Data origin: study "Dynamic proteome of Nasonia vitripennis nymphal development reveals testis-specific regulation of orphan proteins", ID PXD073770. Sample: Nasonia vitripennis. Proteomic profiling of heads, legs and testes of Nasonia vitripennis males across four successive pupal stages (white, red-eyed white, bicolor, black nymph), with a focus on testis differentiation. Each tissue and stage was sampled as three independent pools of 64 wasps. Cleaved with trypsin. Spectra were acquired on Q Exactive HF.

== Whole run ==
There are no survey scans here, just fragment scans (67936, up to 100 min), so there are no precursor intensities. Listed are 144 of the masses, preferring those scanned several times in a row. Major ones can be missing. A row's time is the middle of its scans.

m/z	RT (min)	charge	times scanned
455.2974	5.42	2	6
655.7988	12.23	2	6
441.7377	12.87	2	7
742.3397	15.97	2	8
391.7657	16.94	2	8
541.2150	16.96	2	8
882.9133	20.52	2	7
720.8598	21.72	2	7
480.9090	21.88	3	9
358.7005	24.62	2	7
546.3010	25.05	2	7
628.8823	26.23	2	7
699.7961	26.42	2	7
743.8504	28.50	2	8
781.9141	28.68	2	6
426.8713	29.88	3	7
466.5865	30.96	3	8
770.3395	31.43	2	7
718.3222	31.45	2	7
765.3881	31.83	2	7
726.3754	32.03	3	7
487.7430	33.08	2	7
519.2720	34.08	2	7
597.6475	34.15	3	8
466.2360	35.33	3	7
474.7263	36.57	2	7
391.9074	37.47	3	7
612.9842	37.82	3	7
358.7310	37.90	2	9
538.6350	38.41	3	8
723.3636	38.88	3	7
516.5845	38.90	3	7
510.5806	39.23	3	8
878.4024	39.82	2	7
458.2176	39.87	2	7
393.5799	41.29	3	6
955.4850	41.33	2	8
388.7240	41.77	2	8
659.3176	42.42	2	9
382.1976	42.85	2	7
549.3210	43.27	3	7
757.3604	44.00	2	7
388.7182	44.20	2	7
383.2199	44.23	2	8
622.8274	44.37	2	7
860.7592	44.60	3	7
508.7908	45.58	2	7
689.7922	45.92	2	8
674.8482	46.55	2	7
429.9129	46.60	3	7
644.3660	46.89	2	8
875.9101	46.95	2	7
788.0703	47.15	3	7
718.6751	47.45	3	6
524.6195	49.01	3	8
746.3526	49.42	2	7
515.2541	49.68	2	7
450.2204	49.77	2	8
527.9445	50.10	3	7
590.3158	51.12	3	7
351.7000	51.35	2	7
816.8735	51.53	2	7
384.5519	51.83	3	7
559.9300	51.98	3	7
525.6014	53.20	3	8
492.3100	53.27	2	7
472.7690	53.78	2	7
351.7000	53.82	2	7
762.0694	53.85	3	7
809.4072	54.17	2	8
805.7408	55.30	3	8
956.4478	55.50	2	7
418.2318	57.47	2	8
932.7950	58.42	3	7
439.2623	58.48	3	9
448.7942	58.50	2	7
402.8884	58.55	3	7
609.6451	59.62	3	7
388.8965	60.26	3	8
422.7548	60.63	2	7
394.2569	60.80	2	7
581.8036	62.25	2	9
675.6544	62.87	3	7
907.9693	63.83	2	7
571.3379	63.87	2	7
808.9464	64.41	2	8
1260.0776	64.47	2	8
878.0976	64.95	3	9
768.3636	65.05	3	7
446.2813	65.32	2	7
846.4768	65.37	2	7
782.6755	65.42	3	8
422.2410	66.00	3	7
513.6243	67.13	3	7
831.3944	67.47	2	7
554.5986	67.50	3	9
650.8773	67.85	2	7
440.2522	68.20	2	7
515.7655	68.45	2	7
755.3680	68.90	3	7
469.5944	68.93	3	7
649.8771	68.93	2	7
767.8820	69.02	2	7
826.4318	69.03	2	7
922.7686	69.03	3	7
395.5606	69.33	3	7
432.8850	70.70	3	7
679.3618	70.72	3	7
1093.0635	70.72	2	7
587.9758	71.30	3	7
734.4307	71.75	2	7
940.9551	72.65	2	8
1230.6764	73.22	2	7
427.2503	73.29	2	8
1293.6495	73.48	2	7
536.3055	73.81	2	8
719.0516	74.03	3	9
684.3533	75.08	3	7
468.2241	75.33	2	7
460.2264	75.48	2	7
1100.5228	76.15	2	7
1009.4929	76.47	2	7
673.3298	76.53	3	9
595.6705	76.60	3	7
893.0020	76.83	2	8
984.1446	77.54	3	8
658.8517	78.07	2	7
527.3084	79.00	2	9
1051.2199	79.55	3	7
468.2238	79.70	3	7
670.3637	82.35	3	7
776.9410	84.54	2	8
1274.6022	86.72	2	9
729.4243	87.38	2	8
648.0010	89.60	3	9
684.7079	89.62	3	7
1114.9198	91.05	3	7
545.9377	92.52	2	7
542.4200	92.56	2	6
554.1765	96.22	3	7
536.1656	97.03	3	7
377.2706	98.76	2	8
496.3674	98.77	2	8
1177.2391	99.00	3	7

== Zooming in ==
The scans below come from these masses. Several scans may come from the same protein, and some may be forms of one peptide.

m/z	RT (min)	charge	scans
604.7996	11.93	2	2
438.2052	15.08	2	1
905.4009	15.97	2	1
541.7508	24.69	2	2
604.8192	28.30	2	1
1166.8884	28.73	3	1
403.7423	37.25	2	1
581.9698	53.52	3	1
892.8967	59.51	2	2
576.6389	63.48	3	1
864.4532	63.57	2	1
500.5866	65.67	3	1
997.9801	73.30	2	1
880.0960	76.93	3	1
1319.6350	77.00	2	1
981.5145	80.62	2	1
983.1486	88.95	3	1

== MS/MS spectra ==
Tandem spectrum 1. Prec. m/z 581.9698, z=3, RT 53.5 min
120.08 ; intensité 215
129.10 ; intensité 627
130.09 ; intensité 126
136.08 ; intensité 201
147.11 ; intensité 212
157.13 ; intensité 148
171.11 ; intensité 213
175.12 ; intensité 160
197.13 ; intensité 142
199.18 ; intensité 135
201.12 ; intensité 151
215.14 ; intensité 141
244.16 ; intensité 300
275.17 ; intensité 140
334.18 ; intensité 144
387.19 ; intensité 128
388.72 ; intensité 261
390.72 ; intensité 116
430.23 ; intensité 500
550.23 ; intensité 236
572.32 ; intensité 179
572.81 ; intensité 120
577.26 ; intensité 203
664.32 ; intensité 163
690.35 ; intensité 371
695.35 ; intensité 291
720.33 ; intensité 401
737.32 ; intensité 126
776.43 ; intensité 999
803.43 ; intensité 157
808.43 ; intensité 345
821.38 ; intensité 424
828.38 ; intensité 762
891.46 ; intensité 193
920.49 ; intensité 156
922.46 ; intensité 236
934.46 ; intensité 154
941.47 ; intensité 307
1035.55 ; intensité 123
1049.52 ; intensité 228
Proposed peptide: ALRDEGADLLIM(ox)PGEK
Chance of being right: 90%
Source protein: Transferrin (A0A7M7QMN1)
Peak identities:
120.08 ; intensité 215 ?
129.10 ; intensité 627 y1-H2O
130.09 ; intensité 126 y1-NH3
136.08 ; intensité 201 ?
147.11 ; intensité 212 y1
157.13 ; intensité 148 a2
171.11 ; intensité 213 ?
175.12 ; intensité 160 ?
197.13 ; intensité 142 ?
199.18 ; intensité 135 ?
201.12 ; intensité 151 ?
215.14 ; intensité 141 ?
244.16 ; intensité 300 ?
275.17 ; intensité 140 ?
334.18 ; intensité 144 ?
387.19 ; intensité 128 ?
388.72 ; intensité 261 ?
390.72 ; intensité 116 ?
430.23 ; intensité 500 y4
550.23 ; intensité 236 ?
572.32 ; intensité 179 ?
572.81 ; intensité 120 ?
577.26 ; intensité 203 y5
664.32 ; intensité 163 ?
690.35 ; intensité 371 y6
695.35 ; intensité 291 b7-H2O
720.33 ; intensité 401 ?
737.32 ; intensité 126 ?
776.43 ; intensité 999 ?
803.43 ; intensité 157 y7
808.43 ; intensité 345 ?
821.38 ; intensité 424 ?
828.38 ; intensité 762 b8
891.46 ; intensité 193 ?
920.49 ; intensité 156 ?
922.46 ; intensité 236 ?
934.46 ; intensité 154 ?
941.47 ; intensité 307 b9
1035.55 ; intensité 123 ?
1049.52 ; intensité 228 ?

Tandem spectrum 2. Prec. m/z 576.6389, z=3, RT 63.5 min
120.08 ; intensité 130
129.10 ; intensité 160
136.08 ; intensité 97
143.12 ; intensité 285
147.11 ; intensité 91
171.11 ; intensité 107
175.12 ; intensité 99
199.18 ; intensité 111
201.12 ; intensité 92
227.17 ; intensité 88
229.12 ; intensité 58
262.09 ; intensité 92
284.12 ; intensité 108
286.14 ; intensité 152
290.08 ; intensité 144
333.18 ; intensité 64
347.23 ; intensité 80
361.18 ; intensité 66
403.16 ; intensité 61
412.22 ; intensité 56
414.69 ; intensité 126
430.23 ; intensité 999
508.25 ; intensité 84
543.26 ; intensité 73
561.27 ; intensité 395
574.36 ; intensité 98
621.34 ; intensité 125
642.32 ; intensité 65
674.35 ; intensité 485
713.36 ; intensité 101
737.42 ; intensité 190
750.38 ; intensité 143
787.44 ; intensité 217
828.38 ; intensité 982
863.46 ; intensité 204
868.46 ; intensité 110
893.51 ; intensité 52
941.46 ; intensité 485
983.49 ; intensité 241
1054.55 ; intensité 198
Compared with scan 1, this peptide measures about 15.99 Da lighter. Shared peaks include scan 1's b8, b9, y1 and y4. Moved by the same mass: that scan's y5 to 561.27, y6 to 674.35, y7 to 787.44.
Proposed peptide: ALRDEGADLLIMPGEK
Chance of being right: 99%
Source protein: Transferrin (A0A7M7QMN1)
Peak identities:
120.08 ; intensité 130 ?
129.10 ; intensité 160 y1-H2O
136.08 ; intensité 97 ?
143.12 ; intensité 285 ?
147.11 ; intensité 91 y1
171.11 ; intensité 107 ?
175.12 ; intensité 99 ?
199.18 ; intensité 111 int. LL-CO
201.12 ; intensité 92 int. DL-CO
227.17 ; intensité 88 int. LL
229.12 ; intensité 58 int. DL
262.09 ; intensité 92 ?
284.12 ; intensité 108 int. PGE
286.14 ; intensité 152 ?
290.08 ; intensité 144 ?
333.18 ; intensité 64 y3
347.23 ; intensité 80 ?
361.18 ; intensité 66 ?
403.16 ; intensité 61 ?
412.22 ; intensité 56 y4-H2O
414.69 ; intensité 126 b8^2+
430.23 ; intensité 999 y4
508.25 ; intensité 84 ?
543.26 ; intensité 73 y5-H2O
561.27 ; intensité 395 y5
574.36 ; intensité 98 ?
621.34 ; intensité 125 ?
642.32 ; intensité 65 b6
674.35 ; intensité 485 y6
713.36 ; intensité 101 b7
737.42 ; intensité 190 ?
750.38 ; intensité 143 ?
787.44 ; intensité 217 y7
828.38 ; intensité 982 b8
863.46 ; intensité 204 ?
868.46 ; intensité 110 ?
893.51 ; intensité 52 ?
941.46 ; intensité 485 b9
983.49 ; intensité 241 ?
1054.55 ; intensité 198 b10
Apparently also in the isolation window: C(cam)ELELFGER, charge 2, m/z 576.77; its peaks: 175.12 y1 | 290.08 b2 | 361.18 y3 | 403.16 b3 | 508.25 y4 | 621.34 y5 | 750.38 y6 | 863.46 y7

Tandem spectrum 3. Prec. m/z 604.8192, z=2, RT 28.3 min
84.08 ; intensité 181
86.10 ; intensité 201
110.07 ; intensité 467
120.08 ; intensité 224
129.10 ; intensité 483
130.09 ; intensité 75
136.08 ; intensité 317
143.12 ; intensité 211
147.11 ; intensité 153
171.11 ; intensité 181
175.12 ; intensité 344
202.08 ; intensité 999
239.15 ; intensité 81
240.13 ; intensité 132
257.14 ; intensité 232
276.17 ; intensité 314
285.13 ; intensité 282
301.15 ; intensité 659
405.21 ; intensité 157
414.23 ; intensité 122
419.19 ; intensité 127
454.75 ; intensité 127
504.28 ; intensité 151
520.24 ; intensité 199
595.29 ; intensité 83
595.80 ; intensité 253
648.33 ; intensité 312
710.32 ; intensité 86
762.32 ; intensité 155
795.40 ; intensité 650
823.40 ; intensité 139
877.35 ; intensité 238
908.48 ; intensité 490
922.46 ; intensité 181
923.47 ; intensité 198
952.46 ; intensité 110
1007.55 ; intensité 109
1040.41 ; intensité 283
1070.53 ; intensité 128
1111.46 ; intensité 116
Proposed peptide: SNVLFKDETR
Chance of being right: 99%
Source protein: Transferrin (A0A7M7QMN1)
Peak identities:
84.08 ; intensité 181 imm K-NH3
86.10 ; intensité 201 imm L/I
110.07 ; intensité 467 ?
120.08 ; intensité 224 imm F
129.10 ; intensité 483 ?
130.09 ; intensité 75 ?
136.08 ; intensité 317 ?
143.12 ; intensité 211 ?
147.11 ; intensité 153 ?
171.11 ; intensité 181 ?
175.12 ; intensité 344 y1
202.08 ; intensité 999 b2
239.15 ; intensité 81 ?
240.13 ; intensité 132 ?
257.14 ; intensité 232 ?
276.17 ; intensité 314 y2
285.13 ; intensité 282 ?
301.15 ; intensité 659 b3
405.21 ; intensité 157 y3
414.23 ; intensité 122 b4
419.19 ; intensité 127 ?
454.75 ; intensité 127 y7^2+
504.28 ; intensité 151 y8^2+
520.24 ; intensité 199 y4
595.29 ; intensité 83 ?
595.80 ; intensité 253 ?
648.33 ; intensité 312 y5
710.32 ; intensité 86 ?
762.32 ; intensité 155 ?
795.40 ; intensité 650 y6
823.40 ; intensité 139 ?
877.35 ; intensité 238 ?
908.48 ; intensité 490 y7
922.46 ; intensité 181 ?
923.47 ; intensité 198 ?
952.46 ; intensité 110 ?
1007.55 ; intensité 109 y8
1040.41 ; intensité 283 ?
1070.53 ; intensité 128 ?
1111.46 ; intensité 116 ?
Apparently also in the isolation window: VAYDDEDVER, charge 2, m/z 605.76; its peaks: 171.11 b2 | 762.32 y6 | 877.35 y7 | 1040.41 y8 | 1111.46 y9

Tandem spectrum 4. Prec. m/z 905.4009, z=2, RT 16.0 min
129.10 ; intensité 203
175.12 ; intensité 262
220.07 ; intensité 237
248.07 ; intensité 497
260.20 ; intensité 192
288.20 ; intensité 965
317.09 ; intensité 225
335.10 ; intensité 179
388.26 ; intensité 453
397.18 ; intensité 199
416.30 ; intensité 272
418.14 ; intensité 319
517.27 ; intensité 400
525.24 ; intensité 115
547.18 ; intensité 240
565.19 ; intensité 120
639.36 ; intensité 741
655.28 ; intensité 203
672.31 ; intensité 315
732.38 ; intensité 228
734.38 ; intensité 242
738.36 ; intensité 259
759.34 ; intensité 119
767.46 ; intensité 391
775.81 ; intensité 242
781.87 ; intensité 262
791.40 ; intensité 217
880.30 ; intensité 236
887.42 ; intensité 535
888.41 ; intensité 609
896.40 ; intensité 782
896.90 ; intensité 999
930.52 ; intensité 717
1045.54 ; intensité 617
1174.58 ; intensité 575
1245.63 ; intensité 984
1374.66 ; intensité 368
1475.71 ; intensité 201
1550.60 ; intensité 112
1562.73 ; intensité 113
Proposed peptide: C(cam)SSTEAEDYKGGHGALK
Chance of being right: 90%
Source protein: Transferrin (A0A7M7QMN1)
Peak identities:
129.10 ; intensité 203 y1-H2O
175.12 ; intensité 262 ?
220.07 ; intensité 237 a2
248.07 ; intensité 497 b2
260.20 ; intensité 192 y2
288.20 ; intensité 965 ?
317.09 ; intensité 225 b3-H2O
335.10 ; intensité 179 b3
388.26 ; intensité 453 y4
397.18 ; intensité 199 ?
416.30 ; intensité 272 ?
418.14 ; intensité 319 b4-H2O
517.27 ; intensité 400 ?
525.24 ; intensité 115 ?
547.18 ; intensité 240 b5-H2O
565.19 ; intensité 120 b5
639.36 ; intensité 741 y7
655.28 ; intensité 203 ?
672.31 ; intensité 315 ?
732.38 ; intensité 228 ?
734.38 ; intensité 242 ?
738.36 ; intensité 259 y14^2+
759.34 ; intensité 119 ?
767.46 ; intensité 391 y8
775.81 ; intensité 242 b15^2+
781.87 ; intensité 262 y15^2+
791.40 ; intensité 217 ?
880.30 ; intensité 236 b8
887.42 ; intensité 535 ?
888.41 ; intensité 609 ?
896.40 ; intensité 782 prec-H2O^2+
896.90 ; intensité 999 prec-NH3^2+
930.52 ; intensité 717 y9
1045.54 ; intensité 617 y10
1174.58 ; intensité 575 y11
1245.63 ; intensité 984 y12
1374.66 ; intensité 368 y13
1475.71 ; intensité 201 y14
1550.60 ; intensité 112 b15
1562.73 ; intensité 113 y15

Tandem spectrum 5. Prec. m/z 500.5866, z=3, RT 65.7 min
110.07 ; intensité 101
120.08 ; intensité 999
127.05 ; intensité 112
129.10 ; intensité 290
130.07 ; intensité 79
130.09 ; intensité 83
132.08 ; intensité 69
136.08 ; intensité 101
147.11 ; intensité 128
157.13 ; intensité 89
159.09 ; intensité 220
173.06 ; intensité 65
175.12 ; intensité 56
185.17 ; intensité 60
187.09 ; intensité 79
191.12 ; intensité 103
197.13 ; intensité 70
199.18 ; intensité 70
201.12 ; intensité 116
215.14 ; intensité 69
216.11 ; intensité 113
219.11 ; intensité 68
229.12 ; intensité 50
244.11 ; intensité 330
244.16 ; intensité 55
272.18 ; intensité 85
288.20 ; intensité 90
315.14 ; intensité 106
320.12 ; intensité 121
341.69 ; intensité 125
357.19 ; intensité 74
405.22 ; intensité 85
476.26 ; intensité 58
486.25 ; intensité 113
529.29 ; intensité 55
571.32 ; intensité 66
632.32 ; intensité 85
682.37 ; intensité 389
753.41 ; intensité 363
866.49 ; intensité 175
Proposed peptide: GDFAGWIAPVHAMK
Chance of being right: 99%
Source protein: Transferrin (A0A7M7QMN1)
Peak identities:
110.07 ; intensité 101 imm H
120.08 ; intensité 999 imm F
127.05 ; intensité 112 ?
129.10 ; intensité 290 y1-H2O
130.07 ; intensité 79 ?
130.09 ; intensité 83 y1-NH3
132.08 ; intensité 69 ?
136.08 ; intensité 101 ?
147.11 ; intensité 128 y1
157.13 ; intensité 89 ?
159.09 ; intensité 220 imm W
173.06 ; intensité 65 b2
175.12 ; intensité 56 ?
185.17 ; intensité 60 ?
187.09 ; intensité 79 ?
191.12 ; intensité 103 int. FA-CO
197.13 ; intensité 70 int. PV
199.18 ; intensité 70 ?
201.12 ; intensité 116 ?
215.14 ; intensité 69 ?
216.11 ; intensité 113 int. GW-CO
219.11 ; intensité 68 int. FA
229.12 ; intensité 50 ?
244.11 ; intensité 330 int. GW
244.16 ; intensité 55 ?
272.18 ; intensité 85 ?
288.20 ; intensité 90 ?
315.14 ; intensité 106 int. AGW
320.12 ; intensité 121 b3
341.69 ; intensité 125 y6^2+
357.19 ; intensité 74 int. GWI
405.22 ; intensité 85 int. APVH
476.26 ; intensité 58 ?
486.25 ; intensité 113 y4
529.29 ; intensité 55 ?
571.32 ; intensité 66 ?
632.32 ; intensité 85 ?
682.37 ; intensité 389 y6
753.41 ; intensité 363 y7
866.49 ; intensité 175 y8

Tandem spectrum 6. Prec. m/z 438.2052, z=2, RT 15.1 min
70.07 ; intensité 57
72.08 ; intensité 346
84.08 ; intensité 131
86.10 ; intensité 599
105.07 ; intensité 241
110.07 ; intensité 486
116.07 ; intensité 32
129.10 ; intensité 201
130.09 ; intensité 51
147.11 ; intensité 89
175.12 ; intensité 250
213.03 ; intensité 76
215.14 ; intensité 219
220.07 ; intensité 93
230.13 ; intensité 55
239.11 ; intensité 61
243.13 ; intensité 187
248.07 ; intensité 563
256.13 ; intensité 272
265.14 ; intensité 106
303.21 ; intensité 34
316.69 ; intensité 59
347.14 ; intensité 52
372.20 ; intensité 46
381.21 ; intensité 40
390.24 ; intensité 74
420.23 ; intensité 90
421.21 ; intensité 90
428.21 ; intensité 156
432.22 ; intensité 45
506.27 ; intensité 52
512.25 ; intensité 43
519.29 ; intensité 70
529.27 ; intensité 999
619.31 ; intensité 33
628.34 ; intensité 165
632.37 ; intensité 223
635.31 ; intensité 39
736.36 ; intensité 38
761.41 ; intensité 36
Proposed peptide: SC(cam)VPGAER
Chance of being right: 98%
Source protein: Transferrin (A0A7M7QMN1)
Peak identities:
70.07 ; intensité 57 imm P
72.08 ; intensité 346 imm V
84.08 ; intensité 131 ?
86.10 ; intensité 599 ?
105.07 ; intensité 241 ?
110.07 ; intensité 486 ?
116.07 ; intensité 32 ?
129.10 ; intensité 201 ?
130.09 ; intensité 51 ?
147.11 ; intensité 89 ?
175.12 ; intensité 250 y1
213.03 ; intensité 76 ?
215.14 ; intensité 219 ?
220.07 ; intensité 93 a2
230.13 ; intensité 55 ?
239.11 ; intensité 61 ?
243.13 ; intensité 187 ?
248.07 ; intensité 563 b2
256.13 ; intensité 272 ?
265.14 ; intensité 106 y5^2+
303.21 ; intensité 34 ?
316.69 ; intensité 59 ?
347.14 ; intensité 52 b3
372.20 ; intensité 46 ?
381.21 ; intensité 40 ?
390.24 ; intensité 74 ?
420.23 ; intensité 90 ?
421.21 ; intensité 90 ?
428.21 ; intensité 156 ?
432.22 ; intensité 45 y4
506.27 ; intensité 52 ?
512.25 ; intensité 43 y5-NH3
519.29 ; intensité 70 ?
529.27 ; intensité 999 y5
619.31 ; intensité 33 ?
628.34 ; intensité 165 y6
632.37 ; intensité 223 ?
635.31 ; intensité 39 ?
736.36 ; intensité 38 ?
761.41 ; intensité 36 ?

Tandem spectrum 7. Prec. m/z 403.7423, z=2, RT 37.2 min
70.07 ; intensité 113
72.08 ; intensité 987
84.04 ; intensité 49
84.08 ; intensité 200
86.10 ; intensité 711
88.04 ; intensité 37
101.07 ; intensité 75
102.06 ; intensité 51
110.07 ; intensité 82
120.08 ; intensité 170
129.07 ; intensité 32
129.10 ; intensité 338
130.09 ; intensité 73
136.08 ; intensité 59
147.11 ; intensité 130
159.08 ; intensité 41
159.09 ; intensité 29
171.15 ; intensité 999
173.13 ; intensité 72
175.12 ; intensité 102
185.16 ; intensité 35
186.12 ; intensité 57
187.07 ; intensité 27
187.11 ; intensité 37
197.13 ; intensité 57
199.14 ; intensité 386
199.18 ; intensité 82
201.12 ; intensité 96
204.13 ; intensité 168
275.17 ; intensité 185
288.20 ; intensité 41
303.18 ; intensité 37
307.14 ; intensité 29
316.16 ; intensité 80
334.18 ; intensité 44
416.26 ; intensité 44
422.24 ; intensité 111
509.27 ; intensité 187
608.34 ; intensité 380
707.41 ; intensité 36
Proposed peptide: VVVSFAGK
Chance of being right: 99%
Source protein: Transferrin (A0A7M7QMN1)
Peak identities:
70.07 ; intensité 113 ?
72.08 ; intensité 987 imm V
84.04 ; intensité 49 ?
84.08 ; intensité 200 imm K-NH3
86.10 ; intensité 711 ?
88.04 ; intensité 37 ?
101.07 ; intensité 75 int. AG-CO
102.06 ; intensité 51 ?
110.07 ; intensité 82 ?
120.08 ; intensité 170 imm F
129.07 ; intensité 32 int. AG
129.10 ; intensité 338 y1-H2O
130.09 ; intensité 73 y1-NH3
136.08 ; intensité 59 ?
147.11 ; intensité 130 y1
159.08 ; intensité 41 ?
159.09 ; intensité 29 ?
171.15 ; intensité 999 a2
173.13 ; intensité 72 ?
175.12 ; intensité 102 ?
185.16 ; intensité 35 ?
186.12 ; intensité 57 y2-H2O
187.07 ; intensité 27 ?
187.11 ; intensité 37 y2-NH3
197.13 ; intensité 57 ?
199.14 ; intensité 386 b2
199.18 ; intensité 82 ?
201.12 ; intensité 96 ?
204.13 ; intensité 168 y2
275.17 ; intensité 185 y3
288.20 ; intensité 41 ?
303.18 ; intensité 37 ?
307.14 ; intensité 29 ?
316.16 ; intensité 80 int. VSF-H2O
334.18 ; intensité 44 int. VSF
416.26 ; intensité 44 ?
422.24 ; intensité 111 y4
509.27 ; intensité 187 y5
608.34 ; intensité 380 y6
707.41 ; intensité 36 y7

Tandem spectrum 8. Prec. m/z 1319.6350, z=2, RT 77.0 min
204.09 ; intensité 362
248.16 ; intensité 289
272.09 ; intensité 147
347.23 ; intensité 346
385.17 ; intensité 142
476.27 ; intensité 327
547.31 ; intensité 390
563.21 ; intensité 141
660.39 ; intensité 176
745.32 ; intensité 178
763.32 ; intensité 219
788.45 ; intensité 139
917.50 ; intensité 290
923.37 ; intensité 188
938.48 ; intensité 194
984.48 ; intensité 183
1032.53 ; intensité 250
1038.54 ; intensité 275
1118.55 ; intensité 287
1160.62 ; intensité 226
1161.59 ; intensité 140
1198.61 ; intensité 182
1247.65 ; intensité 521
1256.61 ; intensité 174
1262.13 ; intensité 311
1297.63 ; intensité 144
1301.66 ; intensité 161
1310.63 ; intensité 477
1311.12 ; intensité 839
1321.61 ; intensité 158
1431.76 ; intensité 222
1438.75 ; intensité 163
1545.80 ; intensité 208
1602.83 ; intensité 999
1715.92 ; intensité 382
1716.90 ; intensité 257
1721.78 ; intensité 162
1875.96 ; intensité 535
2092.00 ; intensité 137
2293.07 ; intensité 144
Proposed peptide: DSSLC(cam)SLC(cam)IGNLASKDEQLAEVTK
Chance of being right: 99%
Source protein: Transferrin (A0A7M7QMN1)
Peak identities:
204.09 ; intensité 362 ?
248.16 ; intensité 289 y2
272.09 ; intensité 147 b3-H2O
347.23 ; intensité 346 y3
385.17 ; intensité 142 b4-H2O
476.27 ; intensité 327 y4
547.31 ; intensité 390 y5
563.21 ; intensité 141 b5
660.39 ; intensité 176 y6
745.32 ; intensité 178 b7-H2O
763.32 ; intensité 219 b7
788.45 ; intensité 139 y7
917.50 ; intensité 290 y8
923.37 ; intensité 188 b8
938.48 ; intensité 194 y17^2+
984.48 ; intensité 183 ?
1032.53 ; intensité 250 y9
1038.54 ; intensité 275 y19^2+
1118.55 ; intensité 287 y20^2+
1160.62 ; intensité 226 y10
1161.59 ; intensité 140 ?
1198.61 ; intensité 182 ?
1247.65 ; intensité 521 y11
1256.61 ; intensité 174 ?
1262.13 ; intensité 311 y23^2+
1297.63 ; intensité 144 ?
1301.66 ; intensité 161 y12-NH3
1310.63 ; intensité 477 prec-H2O^2+
1311.12 ; intensité 839 prec-NH3^2+
1321.61 ; intensité 158 ?
1431.76 ; intensité 222 y13
1438.75 ; intensité 163 ?
1545.80 ; intensité 208 y14
1602.83 ; intensité 999 y15
1715.92 ; intensité 382 y16
1716.90 ; intensité 257 ?
1721.78 ; intensité 162 b16
1875.96 ; intensité 535 y17
2092.00 ; intensité 137 b19
2293.07 ; intensité 144 ?

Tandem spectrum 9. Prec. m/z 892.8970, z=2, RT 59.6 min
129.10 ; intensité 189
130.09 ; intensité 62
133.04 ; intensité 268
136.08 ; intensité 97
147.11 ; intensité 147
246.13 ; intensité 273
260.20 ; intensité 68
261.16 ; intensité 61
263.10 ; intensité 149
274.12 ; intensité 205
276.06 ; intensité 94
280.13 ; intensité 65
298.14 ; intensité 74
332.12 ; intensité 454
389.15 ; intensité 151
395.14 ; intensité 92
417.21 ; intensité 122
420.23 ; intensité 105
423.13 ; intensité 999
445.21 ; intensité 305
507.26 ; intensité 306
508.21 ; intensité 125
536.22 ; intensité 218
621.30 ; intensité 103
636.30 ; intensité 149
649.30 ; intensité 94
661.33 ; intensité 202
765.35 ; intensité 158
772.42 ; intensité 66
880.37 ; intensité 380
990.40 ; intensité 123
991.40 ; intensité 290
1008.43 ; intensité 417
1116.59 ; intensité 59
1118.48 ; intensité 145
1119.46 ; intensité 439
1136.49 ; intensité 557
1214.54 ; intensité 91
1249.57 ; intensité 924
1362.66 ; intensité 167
Proposed peptide: FDC(cam)ILQQDEESC(cam)LK
Chance of being right: 99%
Source protein: Transferrin (A0A7M7QMN1)
Peak identities:
129.10 ; intensité 189 y1-H2O
130.09 ; intensité 62 y1-NH3
133.04 ; intensité 268 imm C(cam)
136.08 ; intensité 97 ?
147.11 ; intensité 147 y1
246.13 ; intensité 273 int. C(cam)I-CO
260.20 ; intensité 68 y2
261.16 ; intensité 61 ?
263.10 ; intensité 149 b2
274.12 ; intensité 205 int. C(cam)I
276.06 ; intensité 94 int. DC(cam)
280.13 ; intensité 65 ?
298.14 ; intensité 74 ?
332.12 ; intensité 454 ?
389.15 ; intensité 151 int. DC(cam)I
395.14 ; intensité 92 a3
417.21 ; intensité 122 ?
420.23 ; intensité 105 y3
423.13 ; intensité 999 b3
445.21 ; intensité 305 ?
507.26 ; intensité 306 y4
508.21 ; intensité 125 ?
536.22 ; intensité 218 b4
621.30 ; intensité 103 a5
636.30 ; intensité 149 y5
649.30 ; intensité 94 b5
661.33 ; intensité 202 ?
765.35 ; intensité 158 y6
772.42 ; intensité 66 ?
880.37 ; intensité 380 y7
990.40 ; intensité 123 ?
991.40 ; intensité 290 y8-NH3
1008.43 ; intensité 417 y8
1116.59 ; intensité 59 ?
1118.48 ; intensité 145 y9-H2O
1119.46 ; intensité 439 y9-NH3
1136.49 ; intensité 557 y9
1214.54 ; intensité 91 ?
1249.57 ; intensité 924 y10
1362.66 ; intensité 167 y11

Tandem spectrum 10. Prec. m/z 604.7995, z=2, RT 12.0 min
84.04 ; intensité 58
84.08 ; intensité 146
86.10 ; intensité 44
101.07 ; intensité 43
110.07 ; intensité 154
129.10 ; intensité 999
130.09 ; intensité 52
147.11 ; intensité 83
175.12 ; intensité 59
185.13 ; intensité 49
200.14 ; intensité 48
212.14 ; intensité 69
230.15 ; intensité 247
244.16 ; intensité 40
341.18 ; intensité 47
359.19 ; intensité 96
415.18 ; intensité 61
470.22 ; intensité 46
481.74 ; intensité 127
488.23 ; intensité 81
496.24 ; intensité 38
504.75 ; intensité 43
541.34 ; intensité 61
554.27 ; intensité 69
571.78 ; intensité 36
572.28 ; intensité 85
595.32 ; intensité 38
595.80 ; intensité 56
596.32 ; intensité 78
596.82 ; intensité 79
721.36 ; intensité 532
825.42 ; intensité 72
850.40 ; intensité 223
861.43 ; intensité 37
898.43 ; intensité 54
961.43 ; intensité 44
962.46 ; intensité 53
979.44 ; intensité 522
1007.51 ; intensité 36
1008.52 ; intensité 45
Proposed peptide: TKEEPQASYR
Chance of being right: 99%
Source protein: Transferrin (A0A7M7QMN1)
Peak identities:
84.04 ; intensité 58 imm E-H2O
84.08 ; intensité 146 imm K-NH3
86.10 ; intensité 44 ?
101.07 ; intensité 43 imm Q
110.07 ; intensité 154 ?
129.10 ; intensité 999 ?
130.09 ; intensité 52 ?
147.11 ; intensité 83 ?
175.12 ; intensité 59 y1
185.13 ; intensité 49 ?
200.14 ; intensité 48 ?
212.14 ; intensité 69 b2-H2O
230.15 ; intensité 247 b2
244.16 ; intensité 40 ?
341.18 ; intensité 47 b3-H2O
359.19 ; intensité 96 b3
415.18 ; intensité 61 ?
470.22 ; intensité 46 b4-H2O
481.74 ; intensité 127 ?
488.23 ; intensité 81 b4
496.24 ; intensité 38 ?
504.75 ; intensité 43 ?
541.34 ; intensité 61 ?
554.27 ; intensité 69 y9^2+
571.78 ; intensité 36 ?
572.28 ; intensité 85 ?
595.32 ; intensité 38 ?
595.80 ; intensité 56 ?
596.32 ; intensité 78 ?
596.82 ; intensité 79 ?
721.36 ; intensité 532 y6
825.42 ; intensité 72 ?
850.40 ; intensité 223 y7
861.43 ; intensité 37 ?
898.43 ; intensité 54 ?
961.43 ; intensité 44 y8-H2O
962.46 ; intensité 53 ?
979.44 ; intensité 522 y8
1007.51 ; intensité 36 ?
1008.52 ; intensité 45 ?

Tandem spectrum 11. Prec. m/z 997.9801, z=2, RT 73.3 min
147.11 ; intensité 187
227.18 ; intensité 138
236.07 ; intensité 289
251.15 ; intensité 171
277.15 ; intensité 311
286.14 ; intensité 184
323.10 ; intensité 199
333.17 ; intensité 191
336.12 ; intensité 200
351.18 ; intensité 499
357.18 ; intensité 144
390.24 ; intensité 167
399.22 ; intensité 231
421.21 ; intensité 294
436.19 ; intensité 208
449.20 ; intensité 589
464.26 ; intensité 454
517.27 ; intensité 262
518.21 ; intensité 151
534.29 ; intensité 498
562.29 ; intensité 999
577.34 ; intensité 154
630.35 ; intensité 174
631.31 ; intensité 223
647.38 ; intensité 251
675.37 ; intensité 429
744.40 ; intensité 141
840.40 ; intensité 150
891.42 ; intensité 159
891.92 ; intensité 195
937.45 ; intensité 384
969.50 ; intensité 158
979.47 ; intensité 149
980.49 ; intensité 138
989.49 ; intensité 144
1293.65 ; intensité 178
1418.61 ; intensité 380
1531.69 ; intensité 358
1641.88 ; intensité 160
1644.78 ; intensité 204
Proposed peptide: NVHLISSEEEMGEFFVK
Chance of being right: 90%
Source protein: Transferrin (A0A7M7QMN1)
Peak identities:
147.11 ; intensité 187 y1
227.18 ; intensité 138 ?
236.07 ; intensité 289 ?
251.15 ; intensité 171 ?
277.15 ; intensité 311 ?
286.14 ; intensité 184 ?
323.10 ; intensité 199 ?
333.17 ; intensité 191 b3-H2O
336.12 ; intensité 200 ?
351.18 ; intensité 499 b3
357.18 ; intensité 144 ?
390.24 ; intensité 167 ?
399.22 ; intensité 231 ?
421.21 ; intensité 294 ?
436.19 ; intensité 208 ?
449.20 ; intensité 589 ?
464.26 ; intensité 454 b4
517.27 ; intensité 262 ?
518.21 ; intensité 151 ?
534.29 ; intensité 498 ?
562.29 ; intensité 999 ?
577.34 ; intensité 154 b5
630.35 ; intensité 174 ?
631.31 ; intensité 223 ?
647.38 ; intensité 251 ?
675.37 ; intensité 429 ?
744.40 ; intensité 141 ?
840.40 ; intensité 150 ?
891.42 ; intensité 159 y15^2+
891.92 ; intensité 195 y15^2+ isotope
937.45 ; intensité 384 ?
969.50 ; intensité 158 ?
979.47 ; intensité 149 ?
980.49 ; intensité 138 ?
989.49 ; intensité 144 ?
1293.65 ; intensité 178 ?
1418.61 ; intensité 380 y12
1531.69 ; intensité 358 y13
1641.88 ; intensité 160 ?
1644.78 ; intensité 204 y14

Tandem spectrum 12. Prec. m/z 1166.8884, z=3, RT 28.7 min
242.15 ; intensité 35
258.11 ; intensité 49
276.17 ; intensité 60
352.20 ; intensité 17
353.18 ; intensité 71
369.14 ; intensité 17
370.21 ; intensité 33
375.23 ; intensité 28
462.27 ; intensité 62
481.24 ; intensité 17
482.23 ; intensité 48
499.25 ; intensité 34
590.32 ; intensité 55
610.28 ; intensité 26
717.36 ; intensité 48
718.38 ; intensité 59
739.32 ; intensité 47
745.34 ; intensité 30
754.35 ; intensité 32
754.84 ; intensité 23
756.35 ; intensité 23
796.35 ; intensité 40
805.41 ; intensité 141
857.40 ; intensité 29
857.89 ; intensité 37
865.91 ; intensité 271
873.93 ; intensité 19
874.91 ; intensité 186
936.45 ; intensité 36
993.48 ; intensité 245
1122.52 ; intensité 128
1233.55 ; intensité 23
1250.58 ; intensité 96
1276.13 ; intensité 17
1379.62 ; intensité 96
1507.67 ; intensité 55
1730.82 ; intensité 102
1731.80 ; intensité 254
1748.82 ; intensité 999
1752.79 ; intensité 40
Proposed peptide: no peptide assigned

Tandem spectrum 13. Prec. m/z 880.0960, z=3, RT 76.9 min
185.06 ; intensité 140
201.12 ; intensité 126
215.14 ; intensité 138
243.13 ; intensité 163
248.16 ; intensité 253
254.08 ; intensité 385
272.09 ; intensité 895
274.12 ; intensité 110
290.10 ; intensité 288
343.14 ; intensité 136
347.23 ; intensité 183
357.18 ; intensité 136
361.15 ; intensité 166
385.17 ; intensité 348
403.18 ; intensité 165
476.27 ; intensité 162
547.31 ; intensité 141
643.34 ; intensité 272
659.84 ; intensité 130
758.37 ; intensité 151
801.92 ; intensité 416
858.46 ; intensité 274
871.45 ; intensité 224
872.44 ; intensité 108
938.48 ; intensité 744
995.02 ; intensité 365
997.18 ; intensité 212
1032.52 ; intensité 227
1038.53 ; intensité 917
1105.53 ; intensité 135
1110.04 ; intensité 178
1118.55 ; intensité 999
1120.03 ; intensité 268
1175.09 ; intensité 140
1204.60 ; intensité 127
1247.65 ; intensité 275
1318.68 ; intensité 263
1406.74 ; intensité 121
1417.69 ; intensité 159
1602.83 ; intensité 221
Same neutral mass as scan 8, at another charge and at about the same time. The peaks in common include scan 8's y4, y5, y9, y11, y15, y17^2+, y19^2+ and y20^2+.
Proposed peptide: DSSLC(cam)SLC(cam)IGNLASKDEQLAEVTK
Chance of being right: 99%
Source protein: Transferrin (A0A7M7QMN1)
Peak identities:
185.06 ; intensité 140 b2-H2O
201.12 ; intensité 126 int. SL
215.14 ; intensité 138 ?
243.13 ; intensité 163 ?
248.16 ; intensité 253 y2
254.08 ; intensité 385 ?
272.09 ; intensité 895 b3-H2O
274.12 ; intensité 110 int. LC(cam)
290.10 ; intensité 288 b3
343.14 ; intensité 136 int. SLC(cam)-H2O
347.23 ; intensité 183 y3
357.18 ; intensité 136 ?
361.15 ; intensité 166 int. SLC(cam)
385.17 ; intensité 348 b4-H2O
403.18 ; intensité 165 b4
476.27 ; intensité 162 y4
547.31 ; intensité 141 y5
643.34 ; intensité 272 ?
659.84 ; intensité 130 y12^2+
758.37 ; intensité 151 ?
801.92 ; intensité 416 y15^2+
858.46 ; intensité 274 y16^2+
871.45 ; intensité 224 ?
872.44 ; intensité 108 ?
938.48 ; intensité 744 y17^2+
995.02 ; intensité 365 y18^2+
997.18 ; intensité 212 ?
1032.52 ; intensité 227 y9
1038.53 ; intensité 917 y19^2+
1105.53 ; intensité 135 ?
1110.04 ; intensité 178 y20-NH3^2+
1118.55 ; intensité 999 y20^2+
1120.03 ; intensité 268 ?
1175.09 ; intensité 140 y21^2+
1204.60 ; intensité 127 ?
1247.65 ; intensité 275 y11
1318.68 ; intensité 263 y12
1406.74 ; intensité 121 ?
1417.69 ; intensité 159 ?
1602.83 ; intensité 221 y15

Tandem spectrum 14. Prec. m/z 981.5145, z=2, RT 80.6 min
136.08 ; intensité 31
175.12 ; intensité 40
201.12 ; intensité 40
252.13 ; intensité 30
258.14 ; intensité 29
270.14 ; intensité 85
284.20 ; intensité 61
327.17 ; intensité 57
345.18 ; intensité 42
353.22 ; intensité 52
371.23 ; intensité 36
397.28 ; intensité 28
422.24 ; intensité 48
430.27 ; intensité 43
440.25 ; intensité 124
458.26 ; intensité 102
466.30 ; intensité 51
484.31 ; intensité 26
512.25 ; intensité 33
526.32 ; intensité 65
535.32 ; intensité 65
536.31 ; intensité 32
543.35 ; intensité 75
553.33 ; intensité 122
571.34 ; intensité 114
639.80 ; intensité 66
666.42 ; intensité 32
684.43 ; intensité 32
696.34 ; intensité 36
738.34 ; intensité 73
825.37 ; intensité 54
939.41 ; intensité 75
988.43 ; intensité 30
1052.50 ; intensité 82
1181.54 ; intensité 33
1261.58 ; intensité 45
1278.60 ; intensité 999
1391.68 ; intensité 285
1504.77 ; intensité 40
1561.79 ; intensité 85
Proposed peptide: LSSLGILPELNSPEYSSR
Chance of being right: 99%
Source protein: Transferrin (A0A7M7QMN1)
Peak identities:
136.08 ; intensité 31 imm Y
175.12 ; intensité 40 y1
201.12 ; intensité 40 b2
252.13 ; intensité 30 ?
258.14 ; intensité 29 int. SLG
270.14 ; intensité 85 b3-H2O
284.20 ; intensité 61 int. LGI
327.17 ; intensité 57 ?
345.18 ; intensité 42 int. SSLG
353.22 ; intensité 52 ?
371.23 ; intensité 36 int. SLGI
397.28 ; intensité 28 int. LGIL
422.24 ; intensité 48 ?
430.27 ; intensité 43 ?
440.25 ; intensité 124 b5-H2O
458.26 ; intensité 102 b5
466.30 ; intensité 51 ?
484.31 ; intensité 26 ?
512.25 ; intensité 33 y4
526.32 ; intensité 65 ?
535.32 ; intensité 65 ?
536.31 ; intensité 32 ?
543.35 ; intensité 75 a6
553.33 ; intensité 122 b6-H2O
571.34 ; intensité 114 b6
639.80 ; intensité 66 y11^2+
666.42 ; intensité 32 b7-H2O
684.43 ; intensité 32 b7
696.34 ; intensité 36 y12^2+
738.34 ; intensité 73 y6
825.37 ; intensité 54 y7
939.41 ; intensité 75 y8
988.43 ; intensité 30 ?
1052.50 ; intensité 82 y9
1181.54 ; intensité 33 y10
1261.58 ; intensité 45 y11-NH3
1278.60 ; intensité 999 y11
1391.68 ; intensité 285 y12
1504.77 ; intensité 40 y13
1561.79 ; intensité 85 y14

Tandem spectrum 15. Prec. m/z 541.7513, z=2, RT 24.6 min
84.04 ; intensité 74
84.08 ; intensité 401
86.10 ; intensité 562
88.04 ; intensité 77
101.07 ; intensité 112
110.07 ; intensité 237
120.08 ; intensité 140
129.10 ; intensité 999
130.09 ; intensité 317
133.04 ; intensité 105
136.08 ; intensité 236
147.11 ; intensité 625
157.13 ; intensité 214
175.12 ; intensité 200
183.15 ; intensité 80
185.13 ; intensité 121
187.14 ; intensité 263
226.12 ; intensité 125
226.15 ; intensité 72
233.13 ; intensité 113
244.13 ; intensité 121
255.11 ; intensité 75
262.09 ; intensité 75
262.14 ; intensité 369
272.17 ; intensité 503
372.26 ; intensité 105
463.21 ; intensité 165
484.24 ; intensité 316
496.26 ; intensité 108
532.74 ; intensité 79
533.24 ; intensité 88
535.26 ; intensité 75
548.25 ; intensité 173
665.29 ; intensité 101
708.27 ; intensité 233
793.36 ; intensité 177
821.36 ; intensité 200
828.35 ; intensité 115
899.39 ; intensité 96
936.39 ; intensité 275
Proposed peptide: DRFEC(cam)IDK
Chance of being right: 99%
Source protein: Transferrin (A0A7M7QMN1)
Peak identities:
84.04 ; intensité 74 imm E-H2O
84.08 ; intensité 401 imm K-NH3
86.10 ; intensité 562 imm L/I
88.04 ; intensité 77 a1
101.07 ; intensité 112 ?
110.07 ; intensité 237 ?
120.08 ; intensité 140 imm F
129.10 ; intensité 999 y1-H2O
130.09 ; intensité 317 y1-NH3
133.04 ; intensité 105 imm C(cam)
136.08 ; intensité 236 ?
147.11 ; intensité 625 y1
157.13 ; intensité 214 ?
175.12 ; intensité 200 ?
183.15 ; intensité 80 ?
185.13 ; intensité 121 ?
187.14 ; intensité 263 ?
226.12 ; intensité 125 ?
226.15 ; intensité 72 ?
233.13 ; intensité 113 ?
244.13 ; intensité 121 y2-H2O
255.11 ; intensité 75 b2-NH3
262.09 ; intensité 75 ?
262.14 ; intensité 369 y2
272.17 ; intensité 503 ?
372.26 ; intensité 105 ?
463.21 ; intensité 165 ?
484.24 ; intensité 316 y7^2+
496.26 ; intensité 108 ?
532.74 ; intensité 79 prec-H2O^2+
533.24 ; intensité 88 prec-NH3^2+
535.26 ; intensité 75 y4
548.25 ; intensité 173 b4
665.29 ; intensité 101 ?
708.27 ; intensité 233 b5
793.36 ; intensité 177 a6
821.36 ; intensité 200 b6
828.35 ; intensité 115 ?
899.39 ; intensité 96 ?
936.39 ; intensité 275 b7

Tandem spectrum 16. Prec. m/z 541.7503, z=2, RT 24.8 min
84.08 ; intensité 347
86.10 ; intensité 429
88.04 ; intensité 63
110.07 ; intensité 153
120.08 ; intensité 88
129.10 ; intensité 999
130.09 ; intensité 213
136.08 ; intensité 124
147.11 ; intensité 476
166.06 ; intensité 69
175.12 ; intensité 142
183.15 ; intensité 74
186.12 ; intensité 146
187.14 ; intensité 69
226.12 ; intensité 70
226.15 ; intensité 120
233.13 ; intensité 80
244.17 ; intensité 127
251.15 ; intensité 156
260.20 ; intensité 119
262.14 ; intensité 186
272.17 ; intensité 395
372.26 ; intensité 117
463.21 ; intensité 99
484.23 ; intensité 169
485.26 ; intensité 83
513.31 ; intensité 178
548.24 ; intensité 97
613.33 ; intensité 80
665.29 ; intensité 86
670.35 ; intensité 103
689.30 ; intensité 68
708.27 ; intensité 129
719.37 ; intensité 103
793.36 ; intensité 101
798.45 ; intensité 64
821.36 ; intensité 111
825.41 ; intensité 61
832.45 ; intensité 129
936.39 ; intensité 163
Same precursor as scan 15 and at about the same time. Shared peaks include that scan's b4, b5, b6, b7, y1, y2 and y7^2+.
Proposed peptide: DRFEC(cam)IDK
Chance of being right: 99%
Source protein: Transferrin (A0A7M7QMN1)
Peak identities:
84.08 ; intensité 347 imm K-NH3
86.10 ; intensité 429 imm L/I
88.04 ; intensité 63 a1
110.07 ; intensité 153 ?
120.08 ; intensité 88 imm F
129.10 ; intensité 999 y1-H2O
130.09 ; intensité 213 y1-NH3
136.08 ; intensité 124 ?
147.11 ; intensité 476 y1
166.06 ; intensité 69 ?
175.12 ; intensité 142 ?
183.15 ; intensité 74 ?
186.12 ; intensité 146 ?
187.14 ; intensité 69 ?
226.12 ; intensité 70 ?
226.15 ; intensité 120 ?
233.13 ; intensité 80 ?
244.17 ; intensité 127 ?
251.15 ; intensité 156 ?
260.20 ; intensité 119 ?
262.14 ; intensité 186 y2
272.17 ; intensité 395 ?
372.26 ; intensité 117 ?
463.21 ; intensité 99 ?
484.23 ; intensité 169 y7^2+
485.26 ; intensité 83 ?
513.31 ; intensité 178 ?
548.24 ; intensité 97 b4
613.33 ; intensité 80 ?
665.29 ; intensité 86 ?
670.35 ; intensité 103 ?
689.30 ; intensité 68 ?
708.27 ; intensité 129 b5
719.37 ; intensité 103 ?
793.36 ; intensité 101 y6-H2O
798.45 ; intensité 64 ?
821.36 ; intensité 111 b6
825.41 ; intensité 61 ?
832.45 ; intensité 129 ?
936.39 ; intensité 163 b7

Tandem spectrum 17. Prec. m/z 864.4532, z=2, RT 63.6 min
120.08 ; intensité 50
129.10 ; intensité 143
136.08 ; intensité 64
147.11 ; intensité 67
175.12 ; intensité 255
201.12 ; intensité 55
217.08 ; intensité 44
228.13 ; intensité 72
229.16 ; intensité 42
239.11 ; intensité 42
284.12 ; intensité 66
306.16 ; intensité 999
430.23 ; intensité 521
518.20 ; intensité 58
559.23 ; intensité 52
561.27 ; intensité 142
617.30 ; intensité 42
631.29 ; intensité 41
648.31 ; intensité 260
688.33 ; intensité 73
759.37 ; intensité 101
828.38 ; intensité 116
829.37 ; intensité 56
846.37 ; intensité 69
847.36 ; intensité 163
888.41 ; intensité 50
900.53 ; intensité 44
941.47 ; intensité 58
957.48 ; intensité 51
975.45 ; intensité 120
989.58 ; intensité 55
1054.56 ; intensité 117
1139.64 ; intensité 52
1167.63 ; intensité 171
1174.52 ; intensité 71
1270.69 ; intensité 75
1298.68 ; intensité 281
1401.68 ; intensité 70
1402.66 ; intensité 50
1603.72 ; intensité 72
Same neutral mass as scan 2, at another charge and at about the same time. The peaks in common include scan 2's b8, b9, b10, y1, y4 and y5.
Proposed peptide: ALRDEGADLLIMPGEK
Chance of being right: 90%
Source protein: Transferrin (A0A7M7QMN1)
Peak identities:
120.08 ; intensité 50 ?
129.10 ; intensité 143 y1-H2O
136.08 ; intensité 64 ?
147.11 ; intensité 67 y1
175.12 ; intensité 255 ?
201.12 ; intensité 55 ?
217.08 ; intensité 44 ?
228.13 ; intensité 72 ?
229.16 ; intensité 42 ?
239.11 ; intensité 42 ?
284.12 ; intensité 66 int. PGE
306.16 ; intensité 999 ?
430.23 ; intensité 521 y4
518.20 ; intensité 58 ?
559.23 ; intensité 52 ?
561.27 ; intensité 142 y5
617.30 ; intensité 42 ?
631.29 ; intensité 41 ?
648.31 ; intensité 260 ?
688.33 ; intensité 73 ?
759.37 ; intensité 101 ?
828.38 ; intensité 116 b8
829.37 ; intensité 56 ?
846.37 ; intensité 69 ?
847.36 ; intensité 163 ?
888.41 ; intensité 50 ?
900.53 ; intensité 44 y8
941.47 ; intensité 58 b9
957.48 ; intensité 51 ?
975.45 ; intensité 120 ?
989.58 ; intensité 55 ?
1054.56 ; intensité 117 b10
1139.64 ; intensité 52 a11
1167.63 ; intensité 171 b11
1174.52 ; intensité 71 ?
1270.69 ; intensité 75 a12
1298.68 ; intensité 281 b12
1401.68 ; intensité 70 ?
1402.66 ; intensité 50 ?
1603.72 ; intensité 72 ?

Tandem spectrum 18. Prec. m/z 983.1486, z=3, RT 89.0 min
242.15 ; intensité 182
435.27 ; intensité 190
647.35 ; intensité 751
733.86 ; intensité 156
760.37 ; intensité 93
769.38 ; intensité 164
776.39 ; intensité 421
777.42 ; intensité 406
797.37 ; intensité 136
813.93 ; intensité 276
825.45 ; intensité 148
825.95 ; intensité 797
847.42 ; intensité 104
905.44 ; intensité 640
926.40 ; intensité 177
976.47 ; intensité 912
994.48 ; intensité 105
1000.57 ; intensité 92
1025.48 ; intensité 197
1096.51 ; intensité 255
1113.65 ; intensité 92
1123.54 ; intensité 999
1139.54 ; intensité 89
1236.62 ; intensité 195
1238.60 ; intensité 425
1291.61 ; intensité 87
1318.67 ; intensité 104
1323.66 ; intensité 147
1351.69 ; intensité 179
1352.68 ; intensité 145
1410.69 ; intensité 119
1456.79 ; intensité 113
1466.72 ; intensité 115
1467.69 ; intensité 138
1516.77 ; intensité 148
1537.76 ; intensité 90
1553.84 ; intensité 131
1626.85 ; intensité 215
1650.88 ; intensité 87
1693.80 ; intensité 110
Proposed peptide: SANSLEELTHGVLDASSLFAEEPDLFR
Chance of being right: 99%
Source protein: Transferrin (A0A7M7QMN1)
Peak identities:
242.15 ; intensité 182 ?
435.27 ; intensité 190 y3
647.35 ; intensité 751 y5
733.86 ; intensité 156 b14^2+
760.37 ; intensité 93 b15-H2O^2+
769.38 ; intensité 164 b15^2+
776.39 ; intensité 421 y6
777.42 ; intensité 406 ?
797.37 ; intensité 136 ?
813.93 ; intensité 276 ?
825.45 ; intensité 148 ?
825.95 ; intensité 797 ?
847.42 ; intensité 104 ?
905.44 ; intensité 640 y7
926.40 ; intensité 177 ?
976.47 ; intensité 912 y8
994.48 ; intensité 105 ?
1000.57 ; intensité 92 ?
1025.48 ; intensité 197 ?
1096.51 ; intensité 255 ?
1113.65 ; intensité 92 ?
1123.54 ; intensité 999 y9
1139.54 ; intensité 89 b11
1236.62 ; intensité 195 y10
1238.60 ; intensité 425 b12
1291.61 ; intensité 87 ?
1318.67 ; intensité 104 ?
1323.66 ; intensité 147 y11
1351.69 ; intensité 179 b13
1352.68 ; intensité 145 ?
1410.69 ; intensité 119 y12
1456.79 ; intensité 113 ?
1466.72 ; intensité 115 b14
1467.69 ; intensité 138 ?
1516.77 ; intensité 148 ?
1537.76 ; intensité 90 b15
1553.84 ; intensité 131 ?
1626.85 ; intensité 215 ?
1650.88 ; intensité 87 ?
1693.80 ; intensité 110 b17-H2O

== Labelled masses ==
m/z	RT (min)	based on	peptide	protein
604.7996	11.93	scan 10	TKEEPQASYR	Transferrin (A0A7M7QMN1)
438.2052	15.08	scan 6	SC(cam)VPGAER	Transferrin (A0A7M7QMN1)
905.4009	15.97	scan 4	C(cam)SSTEAEDYKGGHGALK	Transferrin (A0A7M7QMN1)
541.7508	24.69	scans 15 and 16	DRFEC(cam)IDK	Transferrin (A0A7M7QMN1)
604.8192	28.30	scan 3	SNVLFKDETR	Transferrin (A0A7M7QMN1)
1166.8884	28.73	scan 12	unknown	-
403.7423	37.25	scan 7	VVVSFAGK	Transferrin (A0A7M7QMN1)
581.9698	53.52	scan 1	ALRDEGADLLIM(ox)PGEK	Transferrin (A0A7M7QMN1)
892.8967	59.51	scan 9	FDC(cam)ILQQDEESC(cam)LK	Transferrin (A0A7M7QMN1)
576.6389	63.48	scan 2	ALRDEGADLLIMPGEK	Transferrin (A0A7M7QMN1)
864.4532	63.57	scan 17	ALRDEGADLLIMPGEK	Transferrin (A0A7M7QMN1)
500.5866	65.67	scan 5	GDFAGWIAPVHAMK	Transferrin (A0A7M7QMN1)
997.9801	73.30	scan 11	NVHLISSEEEMGEFFVK	Transferrin (A0A7M7QMN1)
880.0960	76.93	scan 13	DSSLC(cam)SLC(cam)IGNLASKDEQLAEVTK	Transferrin (A0A7M7QMN1)
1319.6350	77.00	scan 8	DSSLC(cam)SLC(cam)IGNLASKDEQLAEVTK	Transferrin (A0A7M7QMN1)
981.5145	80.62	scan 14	LSSLGILPELNSPEYSSR	Transferrin (A0A7M7QMN1)
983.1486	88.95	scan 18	SANSLEELTHGVLDASSLFAEEPDLFR	Transferrin (A0A7M7QMN1)

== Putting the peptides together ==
- Scans 1, 2, 3, 4, 5, 6, 7, 8, 9, 10, 11, 13, 14, 15, 16, 17 and 18: 13 peptides of Transferrin (A0A7M7QMN1). These scans cover residues 62-69, 107-116, 158-175, 426-455, 513-592, 648-682 and 691-700 of its 724 residues.